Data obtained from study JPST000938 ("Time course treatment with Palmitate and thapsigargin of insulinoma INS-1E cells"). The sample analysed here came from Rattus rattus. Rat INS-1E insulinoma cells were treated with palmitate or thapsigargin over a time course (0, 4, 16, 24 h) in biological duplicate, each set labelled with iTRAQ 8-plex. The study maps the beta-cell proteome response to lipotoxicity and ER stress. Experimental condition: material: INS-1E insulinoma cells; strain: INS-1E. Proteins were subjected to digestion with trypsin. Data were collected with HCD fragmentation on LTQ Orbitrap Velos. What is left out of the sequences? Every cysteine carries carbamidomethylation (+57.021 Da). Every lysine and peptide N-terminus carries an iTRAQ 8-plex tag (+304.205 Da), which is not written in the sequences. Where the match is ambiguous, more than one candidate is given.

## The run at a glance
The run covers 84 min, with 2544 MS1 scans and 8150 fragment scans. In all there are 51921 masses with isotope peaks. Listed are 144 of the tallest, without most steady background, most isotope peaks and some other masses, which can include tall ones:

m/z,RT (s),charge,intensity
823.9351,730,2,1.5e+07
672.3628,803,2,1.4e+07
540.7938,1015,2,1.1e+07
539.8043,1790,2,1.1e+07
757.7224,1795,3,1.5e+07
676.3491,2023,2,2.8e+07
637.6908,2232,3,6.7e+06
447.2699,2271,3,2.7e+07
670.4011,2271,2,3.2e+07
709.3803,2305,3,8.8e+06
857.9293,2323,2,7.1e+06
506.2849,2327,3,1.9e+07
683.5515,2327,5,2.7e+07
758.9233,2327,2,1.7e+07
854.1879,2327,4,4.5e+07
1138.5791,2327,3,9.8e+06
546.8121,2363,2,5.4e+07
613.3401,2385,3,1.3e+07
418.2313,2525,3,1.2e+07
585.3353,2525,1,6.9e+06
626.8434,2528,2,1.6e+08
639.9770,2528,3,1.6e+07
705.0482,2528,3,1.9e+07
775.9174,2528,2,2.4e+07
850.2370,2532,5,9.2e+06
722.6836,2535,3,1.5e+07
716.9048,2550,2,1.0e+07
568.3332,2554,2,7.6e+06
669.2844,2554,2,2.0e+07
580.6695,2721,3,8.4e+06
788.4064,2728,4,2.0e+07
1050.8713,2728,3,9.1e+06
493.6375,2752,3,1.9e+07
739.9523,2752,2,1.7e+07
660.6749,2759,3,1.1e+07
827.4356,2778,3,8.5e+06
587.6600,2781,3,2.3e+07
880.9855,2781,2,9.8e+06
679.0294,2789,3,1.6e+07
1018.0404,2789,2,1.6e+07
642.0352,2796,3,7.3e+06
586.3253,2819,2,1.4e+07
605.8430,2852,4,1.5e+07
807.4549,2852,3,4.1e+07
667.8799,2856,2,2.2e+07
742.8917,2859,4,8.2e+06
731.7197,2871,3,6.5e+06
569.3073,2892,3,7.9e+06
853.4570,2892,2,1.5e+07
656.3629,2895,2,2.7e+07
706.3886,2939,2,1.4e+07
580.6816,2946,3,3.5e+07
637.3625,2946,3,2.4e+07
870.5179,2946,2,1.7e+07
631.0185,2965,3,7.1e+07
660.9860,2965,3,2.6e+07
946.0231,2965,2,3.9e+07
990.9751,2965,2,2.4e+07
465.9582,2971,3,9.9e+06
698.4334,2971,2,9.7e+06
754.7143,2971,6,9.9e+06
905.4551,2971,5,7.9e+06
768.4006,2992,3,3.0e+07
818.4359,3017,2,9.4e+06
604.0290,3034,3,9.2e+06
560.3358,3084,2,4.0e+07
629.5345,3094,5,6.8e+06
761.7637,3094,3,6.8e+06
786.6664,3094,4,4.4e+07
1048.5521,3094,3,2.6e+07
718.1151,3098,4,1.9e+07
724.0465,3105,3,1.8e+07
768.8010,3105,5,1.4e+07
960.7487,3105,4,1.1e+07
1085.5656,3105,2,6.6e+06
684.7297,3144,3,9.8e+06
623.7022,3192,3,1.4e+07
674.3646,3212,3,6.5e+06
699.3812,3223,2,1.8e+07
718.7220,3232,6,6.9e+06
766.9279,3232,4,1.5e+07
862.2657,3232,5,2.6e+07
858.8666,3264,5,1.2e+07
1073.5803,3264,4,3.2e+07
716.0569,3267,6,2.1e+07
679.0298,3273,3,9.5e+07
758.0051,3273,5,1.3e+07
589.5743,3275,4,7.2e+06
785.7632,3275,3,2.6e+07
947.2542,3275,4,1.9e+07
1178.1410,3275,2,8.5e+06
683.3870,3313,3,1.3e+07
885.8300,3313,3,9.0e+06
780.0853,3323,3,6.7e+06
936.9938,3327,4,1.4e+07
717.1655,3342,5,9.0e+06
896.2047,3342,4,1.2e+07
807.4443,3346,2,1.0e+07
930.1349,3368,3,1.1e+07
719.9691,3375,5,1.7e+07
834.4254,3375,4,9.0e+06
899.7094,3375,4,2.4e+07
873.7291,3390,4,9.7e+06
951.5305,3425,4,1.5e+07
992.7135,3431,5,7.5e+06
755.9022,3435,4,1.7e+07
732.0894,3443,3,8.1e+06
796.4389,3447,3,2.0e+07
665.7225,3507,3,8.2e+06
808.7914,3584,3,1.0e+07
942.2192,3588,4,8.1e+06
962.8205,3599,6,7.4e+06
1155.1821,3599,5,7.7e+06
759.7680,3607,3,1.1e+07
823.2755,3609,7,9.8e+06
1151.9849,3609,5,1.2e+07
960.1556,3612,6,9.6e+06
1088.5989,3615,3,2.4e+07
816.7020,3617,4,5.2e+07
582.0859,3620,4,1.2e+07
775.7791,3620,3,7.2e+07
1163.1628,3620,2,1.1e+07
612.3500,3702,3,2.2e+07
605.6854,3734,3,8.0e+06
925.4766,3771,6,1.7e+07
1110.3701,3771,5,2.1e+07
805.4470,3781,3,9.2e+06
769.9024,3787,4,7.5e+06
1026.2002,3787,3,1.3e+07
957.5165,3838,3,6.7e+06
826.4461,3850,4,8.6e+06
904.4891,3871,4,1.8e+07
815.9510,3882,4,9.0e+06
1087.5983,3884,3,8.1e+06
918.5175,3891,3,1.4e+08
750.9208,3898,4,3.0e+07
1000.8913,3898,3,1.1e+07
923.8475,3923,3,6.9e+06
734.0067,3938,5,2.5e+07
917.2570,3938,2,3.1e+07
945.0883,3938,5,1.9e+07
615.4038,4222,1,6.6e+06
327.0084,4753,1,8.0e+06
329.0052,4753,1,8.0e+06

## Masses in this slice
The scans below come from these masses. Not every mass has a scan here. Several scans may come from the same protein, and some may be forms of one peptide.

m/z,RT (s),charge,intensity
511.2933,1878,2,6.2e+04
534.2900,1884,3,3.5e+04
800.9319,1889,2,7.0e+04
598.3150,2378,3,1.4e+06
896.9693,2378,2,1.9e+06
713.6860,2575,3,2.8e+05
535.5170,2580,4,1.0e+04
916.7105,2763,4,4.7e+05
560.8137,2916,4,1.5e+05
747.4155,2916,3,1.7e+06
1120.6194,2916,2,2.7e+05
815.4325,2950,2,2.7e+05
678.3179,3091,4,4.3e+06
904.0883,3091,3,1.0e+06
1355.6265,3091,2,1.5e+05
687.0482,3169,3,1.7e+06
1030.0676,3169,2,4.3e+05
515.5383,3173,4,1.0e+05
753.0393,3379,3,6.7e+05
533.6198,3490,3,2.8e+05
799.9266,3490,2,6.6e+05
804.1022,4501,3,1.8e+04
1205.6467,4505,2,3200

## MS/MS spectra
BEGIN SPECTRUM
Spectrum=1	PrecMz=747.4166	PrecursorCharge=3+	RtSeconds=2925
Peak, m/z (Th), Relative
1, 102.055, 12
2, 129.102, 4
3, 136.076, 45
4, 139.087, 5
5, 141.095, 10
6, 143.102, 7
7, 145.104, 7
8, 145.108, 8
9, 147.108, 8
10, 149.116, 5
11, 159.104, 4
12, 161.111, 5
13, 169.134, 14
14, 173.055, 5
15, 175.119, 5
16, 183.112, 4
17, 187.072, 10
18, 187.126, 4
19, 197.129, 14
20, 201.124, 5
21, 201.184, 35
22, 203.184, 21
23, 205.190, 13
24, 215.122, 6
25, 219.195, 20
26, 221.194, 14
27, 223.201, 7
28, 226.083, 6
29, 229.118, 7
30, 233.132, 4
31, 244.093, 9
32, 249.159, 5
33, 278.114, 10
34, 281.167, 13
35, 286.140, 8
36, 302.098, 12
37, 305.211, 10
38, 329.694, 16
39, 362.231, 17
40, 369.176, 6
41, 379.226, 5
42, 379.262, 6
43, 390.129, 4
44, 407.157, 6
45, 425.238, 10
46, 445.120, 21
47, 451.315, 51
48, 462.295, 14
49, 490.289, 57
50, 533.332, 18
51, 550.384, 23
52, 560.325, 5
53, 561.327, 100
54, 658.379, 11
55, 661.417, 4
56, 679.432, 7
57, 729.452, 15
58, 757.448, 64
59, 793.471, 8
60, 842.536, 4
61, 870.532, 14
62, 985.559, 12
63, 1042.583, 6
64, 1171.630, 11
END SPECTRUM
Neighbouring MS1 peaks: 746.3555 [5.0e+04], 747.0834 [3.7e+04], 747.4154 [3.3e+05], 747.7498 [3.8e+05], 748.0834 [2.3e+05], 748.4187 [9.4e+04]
Top hit: GQAPVIDGELYNEVK
Estimated probability: 99%
Other candidates: none
Source protein: Nuclear migration protein nudC (Nudc, Q63525, Rattus norvegicus)
Fragment assignments: 561.327 [b(3)], 757.448 [b(5)], 490.289 [b(2)], 451.315 [y(1)], 136.076 [imm. Y], 550.384 [y(2)], 533.332 [a(3)], 362.231 [b(1)], 729.452 [a(5)], 169.134 [int. PV-CO], 870.532 [b(6)], 197.129 [int. PV], 462.295 [a(2)], 102.055 [imm. E], 985.559 [b(7)], 302.098 [int. DGE], 1171.630 [b(9)], 658.379 [b(4)], 425.238 [int. PVID], 305.211 [cleaved tag], 278.114 [int. YN], 187.072 [int. GE], 244.093 [int. NE], 286.140 [int. IDG], 793.471 [y(4)], 679.432 [y(3)], 229.118 [int. ID], 1042.583 [b(8)], 407.157 [int. YNE], 226.083 [int. NE-H2O], 173.055 [int. DG], 201.124 [int. ID-CO], 842.536 [a(6)], 661.417 [y(3)-H2O]

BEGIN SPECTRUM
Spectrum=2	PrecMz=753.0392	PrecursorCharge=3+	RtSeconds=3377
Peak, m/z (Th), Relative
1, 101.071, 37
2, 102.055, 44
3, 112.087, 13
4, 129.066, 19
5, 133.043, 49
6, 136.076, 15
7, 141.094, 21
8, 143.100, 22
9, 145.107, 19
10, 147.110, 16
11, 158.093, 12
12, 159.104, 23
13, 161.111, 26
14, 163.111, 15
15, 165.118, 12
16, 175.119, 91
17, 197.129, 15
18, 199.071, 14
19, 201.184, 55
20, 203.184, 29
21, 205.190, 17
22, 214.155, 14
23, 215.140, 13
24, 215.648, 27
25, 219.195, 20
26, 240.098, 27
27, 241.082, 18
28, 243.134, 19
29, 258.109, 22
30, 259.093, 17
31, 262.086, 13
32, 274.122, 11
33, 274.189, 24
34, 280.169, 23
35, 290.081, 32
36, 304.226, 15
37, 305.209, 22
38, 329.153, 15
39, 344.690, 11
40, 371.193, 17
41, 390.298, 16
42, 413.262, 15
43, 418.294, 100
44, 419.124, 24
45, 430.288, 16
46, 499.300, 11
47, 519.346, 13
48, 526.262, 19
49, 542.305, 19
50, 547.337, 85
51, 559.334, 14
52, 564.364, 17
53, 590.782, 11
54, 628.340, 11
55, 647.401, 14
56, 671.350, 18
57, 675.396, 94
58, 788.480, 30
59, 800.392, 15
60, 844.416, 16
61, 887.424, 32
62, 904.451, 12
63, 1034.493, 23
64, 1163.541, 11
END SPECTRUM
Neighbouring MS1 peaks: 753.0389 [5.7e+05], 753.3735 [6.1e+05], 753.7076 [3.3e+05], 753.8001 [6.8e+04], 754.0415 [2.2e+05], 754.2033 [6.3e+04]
Top hit: LEQLCEEFSEEERVR
Estimated probability: 99%
Other candidates: none
Source protein: Gametogenetin-binding protein 2 (Ggnbp2, Q6GVH5, Rattus norvegicus)
Fragment assignments: 418.294 [b(1)], 675.396 [b(3)], 175.119 [y(1)], 547.337 [b(2)], 133.043 [imm. C(cam)], 102.055 [imm. E], 101.071 [imm. Q], 887.424 [y(7)-NH3], 290.081 [int. CE], 788.480 [b(4)], 240.098 [int. EQ-H2O], 215.648 [y(3)++], 419.124 [int. CEE], 274.189 [y(2)], 280.169 [y(4)++], 1034.493 [y(8)-NH3], 305.209 [cleaved tag], 258.109 [int. EQ], 526.262 [y(8)++], 542.305 [y(4)-NH3], 241.082 [int. EE-H2O], 671.350 [y(5)-NH3], 259.093 [int. EE], 371.193 [int. EQL], 430.288 [y(3)], 390.298 [a(1)], 413.262 [y(3)-NH3], 800.392 [y(6)-NH3], 559.334 [y(4)], 647.401 [a(3)], 519.346 [a(2)], 112.087 [imm. R-NH3], 262.086 [int. CE-CO], 158.093 [y(1)-NH3], 904.451 [y(7)], 344.690 [y(5)++], 274.122 [int. LC], 590.782 [y(9)++], 1163.541 [y(9)-NH3]

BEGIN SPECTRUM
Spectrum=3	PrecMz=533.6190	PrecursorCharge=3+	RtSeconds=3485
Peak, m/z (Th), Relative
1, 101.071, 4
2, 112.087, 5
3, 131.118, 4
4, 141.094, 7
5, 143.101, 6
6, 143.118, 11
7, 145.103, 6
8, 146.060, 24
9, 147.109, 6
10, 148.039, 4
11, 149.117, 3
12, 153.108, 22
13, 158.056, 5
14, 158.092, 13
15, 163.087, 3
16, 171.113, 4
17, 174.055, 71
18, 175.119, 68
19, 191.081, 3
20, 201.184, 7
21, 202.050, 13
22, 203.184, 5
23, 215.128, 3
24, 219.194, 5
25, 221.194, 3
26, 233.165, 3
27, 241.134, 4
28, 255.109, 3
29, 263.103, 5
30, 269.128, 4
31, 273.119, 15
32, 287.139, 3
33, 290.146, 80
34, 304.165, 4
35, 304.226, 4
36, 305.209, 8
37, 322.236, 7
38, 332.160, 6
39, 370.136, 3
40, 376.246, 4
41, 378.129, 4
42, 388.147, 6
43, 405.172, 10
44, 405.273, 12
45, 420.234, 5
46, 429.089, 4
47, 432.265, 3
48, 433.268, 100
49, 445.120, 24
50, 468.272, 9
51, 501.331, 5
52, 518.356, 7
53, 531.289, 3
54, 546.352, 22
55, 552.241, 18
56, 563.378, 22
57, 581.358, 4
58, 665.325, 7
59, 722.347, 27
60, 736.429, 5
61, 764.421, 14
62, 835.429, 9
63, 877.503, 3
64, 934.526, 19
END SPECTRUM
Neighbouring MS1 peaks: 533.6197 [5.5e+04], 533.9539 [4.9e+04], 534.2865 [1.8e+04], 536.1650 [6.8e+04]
Top hit: QIW(+31.99)LGLFDDR
Estimated probability: 90%
Other candidates: none
Source protein: Arf-GAP domain and FG repeat-containing protein 1 (Agfg1, Q4KLH5, Rattus norvegicus)
Fragment assignments: 433.268 [b(1)], 290.146 [y(2)], 175.119 [y(1)], 722.347 [y(6)], 546.352 [b(2)], 934.526 [b(5)], 552.241 [y(4)], 273.119 [y(2)-NH3], 764.421 [b(3)], 158.092 [y(1)-NH3], 405.273 [a(1)], 143.118 [int. LG-CO], 405.172 [y(3)], 835.429 [y(7)], 305.209 [cleaved tag], 665.325 [y(5)], 518.356 [a(2)], 388.147 [y(3)-NH3], 332.160 [int. IW(+31.99)], 263.103 [int. FD], 112.087 [imm. R-NH3], 736.429 [a(3)], 378.129 [int. FDD], 304.165 [int. IW(+31.99)-CO], 171.113 [int. LG], 101.071 [imm. Q], 877.503 [b(4)]

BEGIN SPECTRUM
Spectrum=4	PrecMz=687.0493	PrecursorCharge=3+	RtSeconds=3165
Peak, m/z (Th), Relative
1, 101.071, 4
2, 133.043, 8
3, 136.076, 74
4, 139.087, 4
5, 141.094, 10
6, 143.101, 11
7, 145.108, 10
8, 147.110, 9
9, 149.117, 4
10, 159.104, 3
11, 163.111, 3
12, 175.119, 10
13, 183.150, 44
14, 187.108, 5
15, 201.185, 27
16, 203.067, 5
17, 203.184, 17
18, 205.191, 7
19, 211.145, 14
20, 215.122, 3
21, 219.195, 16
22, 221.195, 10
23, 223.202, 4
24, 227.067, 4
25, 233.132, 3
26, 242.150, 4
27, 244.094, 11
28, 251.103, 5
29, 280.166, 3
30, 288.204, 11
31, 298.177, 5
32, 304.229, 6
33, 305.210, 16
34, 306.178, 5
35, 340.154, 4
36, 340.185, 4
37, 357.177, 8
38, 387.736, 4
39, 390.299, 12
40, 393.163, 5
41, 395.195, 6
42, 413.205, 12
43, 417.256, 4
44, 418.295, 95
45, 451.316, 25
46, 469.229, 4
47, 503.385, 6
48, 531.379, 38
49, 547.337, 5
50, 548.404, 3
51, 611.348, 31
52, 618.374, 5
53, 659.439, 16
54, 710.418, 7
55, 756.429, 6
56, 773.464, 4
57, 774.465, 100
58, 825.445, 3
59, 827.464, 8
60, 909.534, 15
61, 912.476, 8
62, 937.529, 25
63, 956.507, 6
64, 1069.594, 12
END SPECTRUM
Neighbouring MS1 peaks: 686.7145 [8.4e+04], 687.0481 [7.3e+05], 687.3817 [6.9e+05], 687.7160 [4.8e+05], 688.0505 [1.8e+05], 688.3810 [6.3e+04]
Top hit: LLQDYPISDVCK
Estimated probability: 99%
Other candidates: none
Source protein: TBC1 domain family, member 13 (Tbc1d13, A0ABK0LAM5, Rattus norvegicus)
Fragment assignments: 774.465 [b(4)], 418.295 [b(1)], 136.076 [imm. Y], 183.150 [int. PI-CO], 531.379 [b(2)], 611.348 [y(2)], 451.316 [y(1)], 937.529 [b(5)], 659.439 [b(3)], 305.210 [cleaved tag], 909.534 [a(5)], 211.145 [int. PI], 390.299 [a(1)], 413.205 [int. PISD], 244.094 [int. QD], 357.177 [int. LQD], 912.476 [y(5)], 133.043 [imm. C(cam)], 710.418 [y(3)], 503.385 [a(2)], 298.177 [int. PIS], 203.067 [int. SD], 306.178 [y(2)++], 242.150 [int. LQ], 101.071 [imm. Q], 280.166 [int. PIS-H2O], 825.445 [y(4)]
Probably co-isolated: LEAPLEELR [z=2] - 175.119 [y(1)], 288.204 [y(2)], 547.337 [b(2)], 618.374 [b(3)], 756.429 [y(6)], 827.464 [y(7)], 956.507 [y(8)]

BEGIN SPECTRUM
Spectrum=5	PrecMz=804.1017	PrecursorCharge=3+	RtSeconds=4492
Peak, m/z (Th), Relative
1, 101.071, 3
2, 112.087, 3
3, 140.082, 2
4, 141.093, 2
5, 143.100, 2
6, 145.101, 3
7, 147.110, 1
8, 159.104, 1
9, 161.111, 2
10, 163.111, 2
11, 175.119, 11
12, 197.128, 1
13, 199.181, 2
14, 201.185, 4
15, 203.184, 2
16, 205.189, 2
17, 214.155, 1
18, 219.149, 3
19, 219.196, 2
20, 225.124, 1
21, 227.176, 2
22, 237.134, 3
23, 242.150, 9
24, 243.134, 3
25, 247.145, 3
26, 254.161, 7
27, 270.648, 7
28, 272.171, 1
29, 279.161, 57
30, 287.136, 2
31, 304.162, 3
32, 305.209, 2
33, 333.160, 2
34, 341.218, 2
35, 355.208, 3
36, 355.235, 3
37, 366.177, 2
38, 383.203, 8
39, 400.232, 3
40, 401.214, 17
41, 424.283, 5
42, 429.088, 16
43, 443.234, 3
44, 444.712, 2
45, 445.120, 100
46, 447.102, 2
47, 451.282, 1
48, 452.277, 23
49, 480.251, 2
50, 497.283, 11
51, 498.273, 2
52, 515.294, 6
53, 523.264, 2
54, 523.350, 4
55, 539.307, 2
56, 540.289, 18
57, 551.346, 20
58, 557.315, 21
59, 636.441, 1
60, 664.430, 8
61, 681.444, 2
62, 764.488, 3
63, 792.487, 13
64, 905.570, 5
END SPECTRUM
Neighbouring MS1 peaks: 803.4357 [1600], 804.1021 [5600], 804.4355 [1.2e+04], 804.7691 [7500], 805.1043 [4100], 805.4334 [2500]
Top hit: FVLQLLELFDSEDPRER
Estimated probability: 99%
Other candidates: none
Source protein: Serine/threonine-protein phosphatase 2A 56 kDa regulatory subunit (Ppp2r5c, A0A8I6A0C3, Rattus norvegicus)
Fragment assignments: 279.161 [y(4)++], 452.277 [b(1)], 557.315 [y(4)], 551.346 [b(2)], 540.289 [y(4)-NH3], 792.487 [b(4)], 175.119 [y(1)], 242.150 [int. LQ], 664.430 [b(3)], 383.203 [int. PRE], 270.648 [y(4)-NH3++], 254.161 [int. PR], 905.570 [b(5)], 424.283 [a(1)], 523.350 [a(2)], 355.235 [int. LQL], 243.134 [int. LE], 304.162 [y(2)], 443.234 [y(3)-NH3], 101.071 [imm. Q], 112.087 [imm. R-NH3], 764.488 [a(4)], 227.176 [int. LL], 539.307 [y(4)-H2O], 199.181 [int. LL-CO], 341.218 [int. VLQ], 305.209 [cleaved tag], 444.712 [y(7)++], 287.136 [y(2)-NH3], 214.155 [int. LQ-CO], 225.124 [int. LE-H2O], 636.441 [a(3)]

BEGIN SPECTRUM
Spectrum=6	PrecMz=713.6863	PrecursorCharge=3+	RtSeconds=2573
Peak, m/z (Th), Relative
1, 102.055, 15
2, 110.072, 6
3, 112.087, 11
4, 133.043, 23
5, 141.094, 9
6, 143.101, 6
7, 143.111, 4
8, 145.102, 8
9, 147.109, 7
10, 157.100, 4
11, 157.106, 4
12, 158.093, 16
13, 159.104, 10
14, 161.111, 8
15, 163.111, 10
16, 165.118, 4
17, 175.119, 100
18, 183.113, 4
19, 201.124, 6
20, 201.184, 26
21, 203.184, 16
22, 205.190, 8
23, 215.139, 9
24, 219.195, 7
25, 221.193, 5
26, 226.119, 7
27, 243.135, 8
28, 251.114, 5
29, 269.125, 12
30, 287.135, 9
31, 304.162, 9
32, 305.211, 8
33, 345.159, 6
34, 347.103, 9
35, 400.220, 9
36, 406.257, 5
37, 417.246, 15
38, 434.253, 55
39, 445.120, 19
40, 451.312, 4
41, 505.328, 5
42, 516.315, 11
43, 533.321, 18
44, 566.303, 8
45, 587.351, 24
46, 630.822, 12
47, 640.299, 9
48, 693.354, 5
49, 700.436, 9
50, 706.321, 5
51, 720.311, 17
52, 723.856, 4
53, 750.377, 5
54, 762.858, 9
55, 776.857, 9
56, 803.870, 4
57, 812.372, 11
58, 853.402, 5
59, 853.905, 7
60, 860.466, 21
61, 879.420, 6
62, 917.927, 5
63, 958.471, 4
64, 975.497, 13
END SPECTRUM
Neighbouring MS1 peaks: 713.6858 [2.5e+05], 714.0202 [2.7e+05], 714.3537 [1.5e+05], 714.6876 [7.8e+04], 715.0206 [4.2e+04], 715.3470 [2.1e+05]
Top hit: EVCGEERDCIAVLER
Estimated probability: 99%
Other candidates: none
Source protein: Serine/threonine-protein phosphatase 4 regulatory subunit 1 (Ppp4r1, Q8VI02, Rattus norvegicus)
Fragment assignments: 175.119 [y(1)], 434.253 [b(1)], 587.351 [y(5)], 133.043 [imm. C(cam)], 860.466 [y(7)], 533.321 [b(2)], 720.311 [b(9)++], 158.093 [y(1)-NH3], 102.055 [imm. E], 417.246 [y(3)], 975.497 [y(8)], 630.822 [y(10)++], 812.372 [b(11)++], 516.315 [y(4)], 112.087 [imm. R-NH3], 287.135 [y(2)-NH3], 700.436 [y(6)], 640.299 [b(8)++], 776.857 [b(10)++], 347.103 [int. CGE], 304.162 [y(2)], 400.220 [y(3)-NH3], 215.139 [int. LE-CO], 566.303 [y(9)++], 305.211 [cleaved tag], 243.135 [int. LE], 853.905 [y(14)++ isotope], 879.420 [b(5)], 345.159 [int. CIA], 406.257 [a(1)], 750.377 [b(4)], 693.354 [b(3)], 505.328 [a(2)], 853.402 [y(14)++], 157.106 [y(1)-H2O], 803.870 [y(13)++], 723.856 [y(12)++], 958.471 [y(8)-NH3]

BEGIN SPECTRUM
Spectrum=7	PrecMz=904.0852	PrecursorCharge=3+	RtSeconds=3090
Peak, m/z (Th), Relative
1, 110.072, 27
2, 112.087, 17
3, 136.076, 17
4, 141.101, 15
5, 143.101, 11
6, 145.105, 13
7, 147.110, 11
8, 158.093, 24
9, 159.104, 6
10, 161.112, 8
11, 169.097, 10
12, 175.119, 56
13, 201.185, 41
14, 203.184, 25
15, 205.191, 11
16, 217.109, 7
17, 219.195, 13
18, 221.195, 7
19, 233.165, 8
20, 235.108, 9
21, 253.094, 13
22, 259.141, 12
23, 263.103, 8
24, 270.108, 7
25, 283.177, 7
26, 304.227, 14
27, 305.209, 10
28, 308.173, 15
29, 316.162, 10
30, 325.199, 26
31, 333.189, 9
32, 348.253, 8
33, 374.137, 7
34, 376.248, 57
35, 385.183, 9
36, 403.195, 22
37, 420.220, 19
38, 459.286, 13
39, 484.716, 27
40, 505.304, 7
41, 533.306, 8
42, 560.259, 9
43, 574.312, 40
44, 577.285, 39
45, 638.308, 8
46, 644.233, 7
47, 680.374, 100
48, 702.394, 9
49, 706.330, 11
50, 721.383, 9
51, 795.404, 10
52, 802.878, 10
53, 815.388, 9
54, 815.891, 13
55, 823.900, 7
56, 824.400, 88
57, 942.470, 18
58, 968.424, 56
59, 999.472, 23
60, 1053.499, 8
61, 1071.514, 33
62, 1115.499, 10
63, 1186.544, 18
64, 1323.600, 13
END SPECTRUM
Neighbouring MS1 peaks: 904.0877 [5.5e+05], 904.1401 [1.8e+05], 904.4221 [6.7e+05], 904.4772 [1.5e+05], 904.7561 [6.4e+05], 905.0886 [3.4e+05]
Top hit: AM(+15.99)DFYDPARHDEFDFISGTR
Estimated probability: 99%
Other candidates: none
Source protein: 3'-phosphoadenosine 5'-phosphosulfate synthase 2 (Papss2, F7FL77, Rattus norvegicus)
Fragment assignments: 680.374 [y(6)], 824.400 [y(14)++], 376.248 [b(1)], 175.119 [y(1)], 574.312 [b(3)-CH4SO], 577.285 [int. PARHD], 1071.514 [y(9)], 110.072 [imm. H], 325.199 [int. PAR], 158.093 [y(1)-NH3], 999.472 [b(6)-CH4SO], 403.195 [y(4)-NH3], 420.220 [y(4)], 942.470 [y(8)], 1186.544 [y(10)], 136.076 [imm. Y], 112.087 [imm. R-NH3], 141.101 [int. PA-CO], 1323.600 [y(11)], 253.094 [int. HD], 459.286 [b(2)-CH4SO], 815.891 [y(14)-NH3++], 259.141 [y(2)-NH3], 706.330 [int. PARHDE], 316.162 [y(3)-NH3], 169.097 [int. PA], 305.209 [cleaved tag], 795.404 [y(7)], 333.189 [y(3)], 721.383 [b(4)-CH4SO], 235.108 [int. DF-CO], 815.388 [y(14)-H2O++], 533.306 [y(5)], 348.253 [a(1)], 638.308 [b(3)], 263.103 [int. DF], 1053.499 [y(9)-H2O]

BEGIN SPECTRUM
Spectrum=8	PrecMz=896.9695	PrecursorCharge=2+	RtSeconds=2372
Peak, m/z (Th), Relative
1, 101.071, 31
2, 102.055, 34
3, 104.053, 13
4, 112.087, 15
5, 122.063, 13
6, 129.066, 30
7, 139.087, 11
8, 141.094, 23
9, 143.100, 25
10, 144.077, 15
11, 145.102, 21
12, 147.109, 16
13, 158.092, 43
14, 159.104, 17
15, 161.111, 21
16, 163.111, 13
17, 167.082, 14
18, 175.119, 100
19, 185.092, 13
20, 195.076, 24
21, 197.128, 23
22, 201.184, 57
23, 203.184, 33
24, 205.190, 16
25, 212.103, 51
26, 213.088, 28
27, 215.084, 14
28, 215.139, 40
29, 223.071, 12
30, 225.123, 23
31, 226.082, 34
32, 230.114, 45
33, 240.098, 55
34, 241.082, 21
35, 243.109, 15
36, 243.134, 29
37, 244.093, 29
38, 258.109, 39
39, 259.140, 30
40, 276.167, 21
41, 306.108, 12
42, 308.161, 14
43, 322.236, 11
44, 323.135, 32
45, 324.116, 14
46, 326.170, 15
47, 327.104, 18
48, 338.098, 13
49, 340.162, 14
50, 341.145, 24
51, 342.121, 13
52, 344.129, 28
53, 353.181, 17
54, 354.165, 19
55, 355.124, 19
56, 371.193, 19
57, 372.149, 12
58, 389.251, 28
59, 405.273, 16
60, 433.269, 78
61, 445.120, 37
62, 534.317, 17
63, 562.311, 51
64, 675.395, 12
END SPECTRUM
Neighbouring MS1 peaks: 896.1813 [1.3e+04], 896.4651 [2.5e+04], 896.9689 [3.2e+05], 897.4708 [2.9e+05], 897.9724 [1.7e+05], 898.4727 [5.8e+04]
Top hit: QELEQTQNELTR
Estimated probability: 99%
Other candidates: none
Source protein: Kinesin-like protein (Kif3b, A0ABK0LAF7, Rattus norvegicus)
Fragment assignments: 175.119 [y(1)], 433.269 [b(1)], 562.311 [b(2)], 158.092 [y(1)-NH3], 102.055 [imm. E], 101.071 [imm. Q], 259.140 [y(2)-NH3], 389.251 [y(3)], 276.167 [y(2)], 371.193 [int. LEQ], 353.181 [int. LEQ-H2O], 534.317 [a(2)], 405.273 [a(1)], 112.087 [imm. R-NH3], 372.149 [int. QNE], 675.395 [b(3)]

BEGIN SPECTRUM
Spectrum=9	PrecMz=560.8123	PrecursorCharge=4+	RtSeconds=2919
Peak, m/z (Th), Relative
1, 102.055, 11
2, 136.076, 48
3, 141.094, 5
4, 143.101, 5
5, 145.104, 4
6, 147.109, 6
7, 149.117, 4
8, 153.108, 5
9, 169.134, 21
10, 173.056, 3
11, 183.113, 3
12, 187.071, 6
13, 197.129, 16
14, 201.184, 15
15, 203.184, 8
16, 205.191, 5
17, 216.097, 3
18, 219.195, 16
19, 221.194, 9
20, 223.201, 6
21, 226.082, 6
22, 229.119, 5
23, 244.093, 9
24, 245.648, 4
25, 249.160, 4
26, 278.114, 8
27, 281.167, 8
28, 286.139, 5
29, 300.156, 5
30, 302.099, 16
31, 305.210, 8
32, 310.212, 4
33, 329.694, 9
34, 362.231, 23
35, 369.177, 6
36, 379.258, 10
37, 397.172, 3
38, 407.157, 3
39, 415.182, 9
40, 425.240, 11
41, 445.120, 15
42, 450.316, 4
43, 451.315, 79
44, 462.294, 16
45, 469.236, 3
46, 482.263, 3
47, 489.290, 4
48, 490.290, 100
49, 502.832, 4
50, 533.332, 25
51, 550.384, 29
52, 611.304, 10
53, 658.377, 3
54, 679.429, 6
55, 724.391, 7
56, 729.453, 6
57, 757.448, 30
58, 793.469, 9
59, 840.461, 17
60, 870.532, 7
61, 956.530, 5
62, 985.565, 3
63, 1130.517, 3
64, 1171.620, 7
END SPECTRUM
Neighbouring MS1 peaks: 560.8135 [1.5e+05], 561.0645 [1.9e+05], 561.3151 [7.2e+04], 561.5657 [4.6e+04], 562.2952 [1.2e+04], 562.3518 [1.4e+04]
The same neutral mass as scan 1, in a different charge state and at about the same time. Shared peaks include that scan's b(5), b(6), b(7), b(9), y(1), y(2), y(3) and y(4).
Top hit: GQAPVIDGELYNEVK
Estimated probability: 99%
Other candidates: none
Source protein: Nuclear migration protein nudC (Nudc, Q63525, Rattus norvegicus)
Fragment assignments: 490.290 [b(2)], 451.315 [y(1)], 136.076 [imm. Y], 757.448 [b(5)], 550.384 [y(2)], 533.332 [a(3)], 362.231 [b(1)], 169.134 [int. PV-CO], 840.461 [y(12)++], 462.294 [a(2)], 302.099 [int. DGE], 197.129 [int. PV], 102.055 [imm. E], 425.240 [int. PVID], 611.304 [int. PVIDGE], 244.093 [int. NE], 415.182 [int. IDGE], 793.469 [y(4)], 305.210 [cleaved tag], 278.114 [int. YN], 1171.620 [b(9)], 870.532 [b(6)], 187.071 [int. GE], 226.082 [int. NE-H2O], 679.429 [y(3)], 729.453 [a(5)], 229.119 [int. ID], 286.139 [int. IDG], 956.530 [y(5)], 300.156 [int. GEL], 310.212 [int. PVI], 985.565 [b(7)], 482.263 [int. PVIDG], 173.056 [int. DG], 407.157 [int. YNE], 216.097 [int. NE-CO], 658.377 [b(4)]

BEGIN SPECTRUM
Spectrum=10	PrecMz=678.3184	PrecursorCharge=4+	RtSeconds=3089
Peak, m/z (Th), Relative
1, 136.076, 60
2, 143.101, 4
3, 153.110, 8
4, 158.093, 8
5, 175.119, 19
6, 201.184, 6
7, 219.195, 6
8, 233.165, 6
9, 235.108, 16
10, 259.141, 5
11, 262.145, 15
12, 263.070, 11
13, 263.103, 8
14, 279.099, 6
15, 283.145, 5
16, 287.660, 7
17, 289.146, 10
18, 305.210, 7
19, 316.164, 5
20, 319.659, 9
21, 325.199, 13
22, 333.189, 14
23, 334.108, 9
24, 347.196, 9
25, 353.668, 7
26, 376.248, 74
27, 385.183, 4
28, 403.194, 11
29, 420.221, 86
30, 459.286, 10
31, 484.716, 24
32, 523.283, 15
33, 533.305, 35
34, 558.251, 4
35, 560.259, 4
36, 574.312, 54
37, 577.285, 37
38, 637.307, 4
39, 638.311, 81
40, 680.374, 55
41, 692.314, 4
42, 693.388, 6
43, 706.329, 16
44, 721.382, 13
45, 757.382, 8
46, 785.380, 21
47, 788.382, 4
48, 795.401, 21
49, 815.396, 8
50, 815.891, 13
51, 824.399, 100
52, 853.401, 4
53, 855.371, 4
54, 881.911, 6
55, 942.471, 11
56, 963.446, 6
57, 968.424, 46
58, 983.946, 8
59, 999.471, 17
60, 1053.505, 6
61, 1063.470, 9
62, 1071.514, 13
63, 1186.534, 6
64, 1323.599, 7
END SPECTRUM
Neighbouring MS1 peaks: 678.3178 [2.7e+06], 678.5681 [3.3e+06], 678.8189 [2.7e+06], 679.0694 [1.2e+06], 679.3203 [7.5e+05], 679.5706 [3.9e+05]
Same neutral mass as scan 7, in a different charge state and at about the same time. The peaks in common include scan 7's y(5), y(6), y(7), y(8), y(9), y(10), y(11) and y(14)++.
Top hit: AM(+15.99)DFYDPARHDEFDFISGTR
Estimated probability: 99%
Other candidates: none
Source protein: 3'-phosphoadenosine 5'-phosphosulfate synthase 2 (Papss2, F7FL77, Rattus norvegicus)
Fragment assignments: 824.399 [y(14)++], 420.221 [y(4)], 638.311 [b(3)], 376.248 [b(1)], 136.076 [imm. Y], 680.374 [y(6)], 574.312 [b(3)-CH4SO], 577.285 [int. PARHD], 533.305 [y(5)], 795.401 [y(7)], 785.380 [b(4)], 175.119 [y(1)], 999.471 [b(6)-CH4SO], 235.108 [int. DF-CO], 706.329 [int. PARHDE], 523.283 [b(2)], 333.189 [y(3)], 815.891 [y(14)-NH3++], 721.382 [b(4)-CH4SO], 1071.514 [y(9)], 325.199 [int. PAR], 942.471 [y(8)], 403.194 [y(4)-NH3], 263.070 [int. M(+15.99)D], 459.286 [b(2)-CH4SO], 1063.470 [b(6)], 815.396 [y(14)-H2O++], 263.103 [int. DF], 158.093 [y(1)-NH3], 757.382 [a(4)], 305.210 [cleaved tag], 1323.599 [y(11)], 963.446 [y(16)++], 279.099 [int. YD], 881.911 [y(15)++], 1186.534 [y(10)], 1053.505 [y(9)-H2O], 316.164 [y(3)-NH3], 259.141 [y(2)-NH3]

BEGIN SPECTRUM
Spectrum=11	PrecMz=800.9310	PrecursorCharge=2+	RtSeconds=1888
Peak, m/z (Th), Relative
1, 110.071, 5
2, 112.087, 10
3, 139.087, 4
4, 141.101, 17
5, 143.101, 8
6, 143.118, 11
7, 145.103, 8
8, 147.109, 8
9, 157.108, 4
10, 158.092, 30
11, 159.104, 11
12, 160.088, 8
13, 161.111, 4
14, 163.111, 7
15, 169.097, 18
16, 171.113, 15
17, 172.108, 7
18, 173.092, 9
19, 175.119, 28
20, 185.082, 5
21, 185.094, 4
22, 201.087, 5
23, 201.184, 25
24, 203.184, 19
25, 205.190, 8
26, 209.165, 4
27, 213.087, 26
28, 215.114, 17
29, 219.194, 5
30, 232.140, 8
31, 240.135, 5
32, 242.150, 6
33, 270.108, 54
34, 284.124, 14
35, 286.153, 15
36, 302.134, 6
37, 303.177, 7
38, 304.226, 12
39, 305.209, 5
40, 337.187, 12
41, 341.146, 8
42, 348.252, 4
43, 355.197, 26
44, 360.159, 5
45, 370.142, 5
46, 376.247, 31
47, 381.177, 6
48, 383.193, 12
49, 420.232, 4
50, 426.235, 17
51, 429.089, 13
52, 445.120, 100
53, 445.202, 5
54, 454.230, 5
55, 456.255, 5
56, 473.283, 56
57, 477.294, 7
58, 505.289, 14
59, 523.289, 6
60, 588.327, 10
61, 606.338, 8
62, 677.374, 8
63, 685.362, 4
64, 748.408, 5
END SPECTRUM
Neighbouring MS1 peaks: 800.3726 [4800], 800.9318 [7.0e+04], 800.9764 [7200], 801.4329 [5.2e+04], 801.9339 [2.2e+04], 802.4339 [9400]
Top hit: AETAAPAPDGLAGR
Estimated probability: 99%
Other candidates: none
Source protein: Protein C-mannosyl-transferase DPY19L1 (Dpy19l1, D4AD75, Rattus norvegicus)
Fragment assignments: 473.283 [y(5)], 270.108 [int. PDG], 376.247 [b(1)], 158.092 [y(1)-NH3], 175.119 [y(1)], 215.114 [y(2)-NH3], 286.153 [y(3)-NH3], 505.289 [b(2)], 284.124 [int. APD], 337.187 [int. APAP], 383.193 [int. PDGL], 112.087 [imm. R-NH3], 341.146 [int. APDG], 606.338 [b(3)], 677.374 [b(4)], 232.140 [y(2)], 477.294 [a(2)], 303.177 [y(3)], 302.134 [int. ETA], 242.150 [int. GLA], 381.177 [int. PAPD], 305.209 [cleaved tag], 456.255 [y(5)-NH3], 454.230 [y(10)-NH3++], 748.408 [b(5)], 240.135 [int. AAP], 348.252 [a(1)], 685.362 [y(7)], 157.108 [y(1)-H2O]

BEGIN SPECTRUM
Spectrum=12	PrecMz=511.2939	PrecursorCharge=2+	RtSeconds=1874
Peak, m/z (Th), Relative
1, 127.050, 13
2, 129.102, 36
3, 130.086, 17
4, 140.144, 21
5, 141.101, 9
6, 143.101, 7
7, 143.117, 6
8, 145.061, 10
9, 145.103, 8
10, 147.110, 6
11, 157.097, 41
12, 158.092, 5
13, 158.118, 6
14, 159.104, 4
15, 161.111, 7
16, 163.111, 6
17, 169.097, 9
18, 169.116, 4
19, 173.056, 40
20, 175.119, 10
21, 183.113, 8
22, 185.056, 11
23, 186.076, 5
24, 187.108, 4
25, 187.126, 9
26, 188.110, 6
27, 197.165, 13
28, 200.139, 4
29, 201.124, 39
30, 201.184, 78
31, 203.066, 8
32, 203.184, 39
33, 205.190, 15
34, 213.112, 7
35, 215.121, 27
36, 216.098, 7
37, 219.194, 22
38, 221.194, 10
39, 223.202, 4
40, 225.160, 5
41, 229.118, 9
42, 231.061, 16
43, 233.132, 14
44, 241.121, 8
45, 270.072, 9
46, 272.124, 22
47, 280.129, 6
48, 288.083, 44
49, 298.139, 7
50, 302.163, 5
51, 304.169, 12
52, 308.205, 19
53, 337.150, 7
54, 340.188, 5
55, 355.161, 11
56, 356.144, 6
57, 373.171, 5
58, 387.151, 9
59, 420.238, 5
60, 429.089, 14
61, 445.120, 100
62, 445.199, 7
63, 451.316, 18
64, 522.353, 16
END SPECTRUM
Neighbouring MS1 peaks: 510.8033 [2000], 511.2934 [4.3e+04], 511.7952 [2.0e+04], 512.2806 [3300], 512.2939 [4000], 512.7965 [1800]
Top hit: unassigned

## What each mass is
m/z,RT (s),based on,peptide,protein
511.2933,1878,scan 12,unknown,-
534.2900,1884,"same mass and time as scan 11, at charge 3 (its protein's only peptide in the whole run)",AETAAPAPDGLAGR,Dpy19l1 (rests on one peptide)
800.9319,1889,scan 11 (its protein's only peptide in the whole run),AETAAPAPDGLAGR,Dpy19l1 (rests on one peptide)
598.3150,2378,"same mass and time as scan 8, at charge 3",QELEQTQNELTR,Kif3b
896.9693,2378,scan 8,QELEQTQNELTR,Kif3b
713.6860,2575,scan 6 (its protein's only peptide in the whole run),EVCGEERDCIAVLER,Ppp4r1 (rests on one peptide)
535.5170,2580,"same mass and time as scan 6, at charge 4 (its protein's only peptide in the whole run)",EVCGEERDCIAVLER,Ppp4r1 (rests on one peptide)
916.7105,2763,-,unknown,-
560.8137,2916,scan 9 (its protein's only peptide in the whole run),GQAPVIDGELYNEVK,Nudc (rests on one peptide)
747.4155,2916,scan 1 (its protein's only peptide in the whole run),GQAPVIDGELYNEVK,Nudc (rests on one peptide)
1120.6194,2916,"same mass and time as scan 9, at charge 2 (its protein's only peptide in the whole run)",GQAPVIDGELYNEVK,Nudc (rests on one peptide)
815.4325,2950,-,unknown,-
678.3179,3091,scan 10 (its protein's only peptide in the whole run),AM(+15.99)DFYDPARHDEFDFISGTR,Papss2 (rests on one peptide)
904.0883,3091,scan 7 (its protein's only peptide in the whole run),AM(+15.99)DFYDPARHDEFDFISGTR,Papss2 (rests on one peptide)
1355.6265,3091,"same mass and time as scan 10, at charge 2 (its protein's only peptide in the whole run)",AM(+15.99)DFYDPARHDEFDFISGTR,Papss2 (rests on one peptide)
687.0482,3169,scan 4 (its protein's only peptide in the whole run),LLQDYPISDVCK,Tbc1d13 (rests on one peptide)
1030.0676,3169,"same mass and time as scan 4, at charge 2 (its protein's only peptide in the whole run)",LLQDYPISDVCK,Tbc1d13 (rests on one peptide)
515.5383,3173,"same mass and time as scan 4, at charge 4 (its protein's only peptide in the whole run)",LLQDYPISDVCK,Tbc1d13 (rests on one peptide)
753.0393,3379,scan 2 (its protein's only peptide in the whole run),LEQLCEEFSEEERVR,Ggnbp2 (rests on one peptide)
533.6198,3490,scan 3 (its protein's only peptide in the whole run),QIW(+31.99)LGLFDDR,Agfg1 (rests on one peptide)
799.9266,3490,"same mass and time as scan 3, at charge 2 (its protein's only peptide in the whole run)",QIW(+31.99)LGLFDDR,Agfg1 (rests on one peptide)
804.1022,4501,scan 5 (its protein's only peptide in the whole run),FVLQLLELFDSEDPRER,Ppp2r5c (rests on one peptide)
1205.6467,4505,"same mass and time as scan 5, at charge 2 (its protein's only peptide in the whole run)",FVLQLLELFDSEDPRER,Ppp2r5c (rests on one peptide)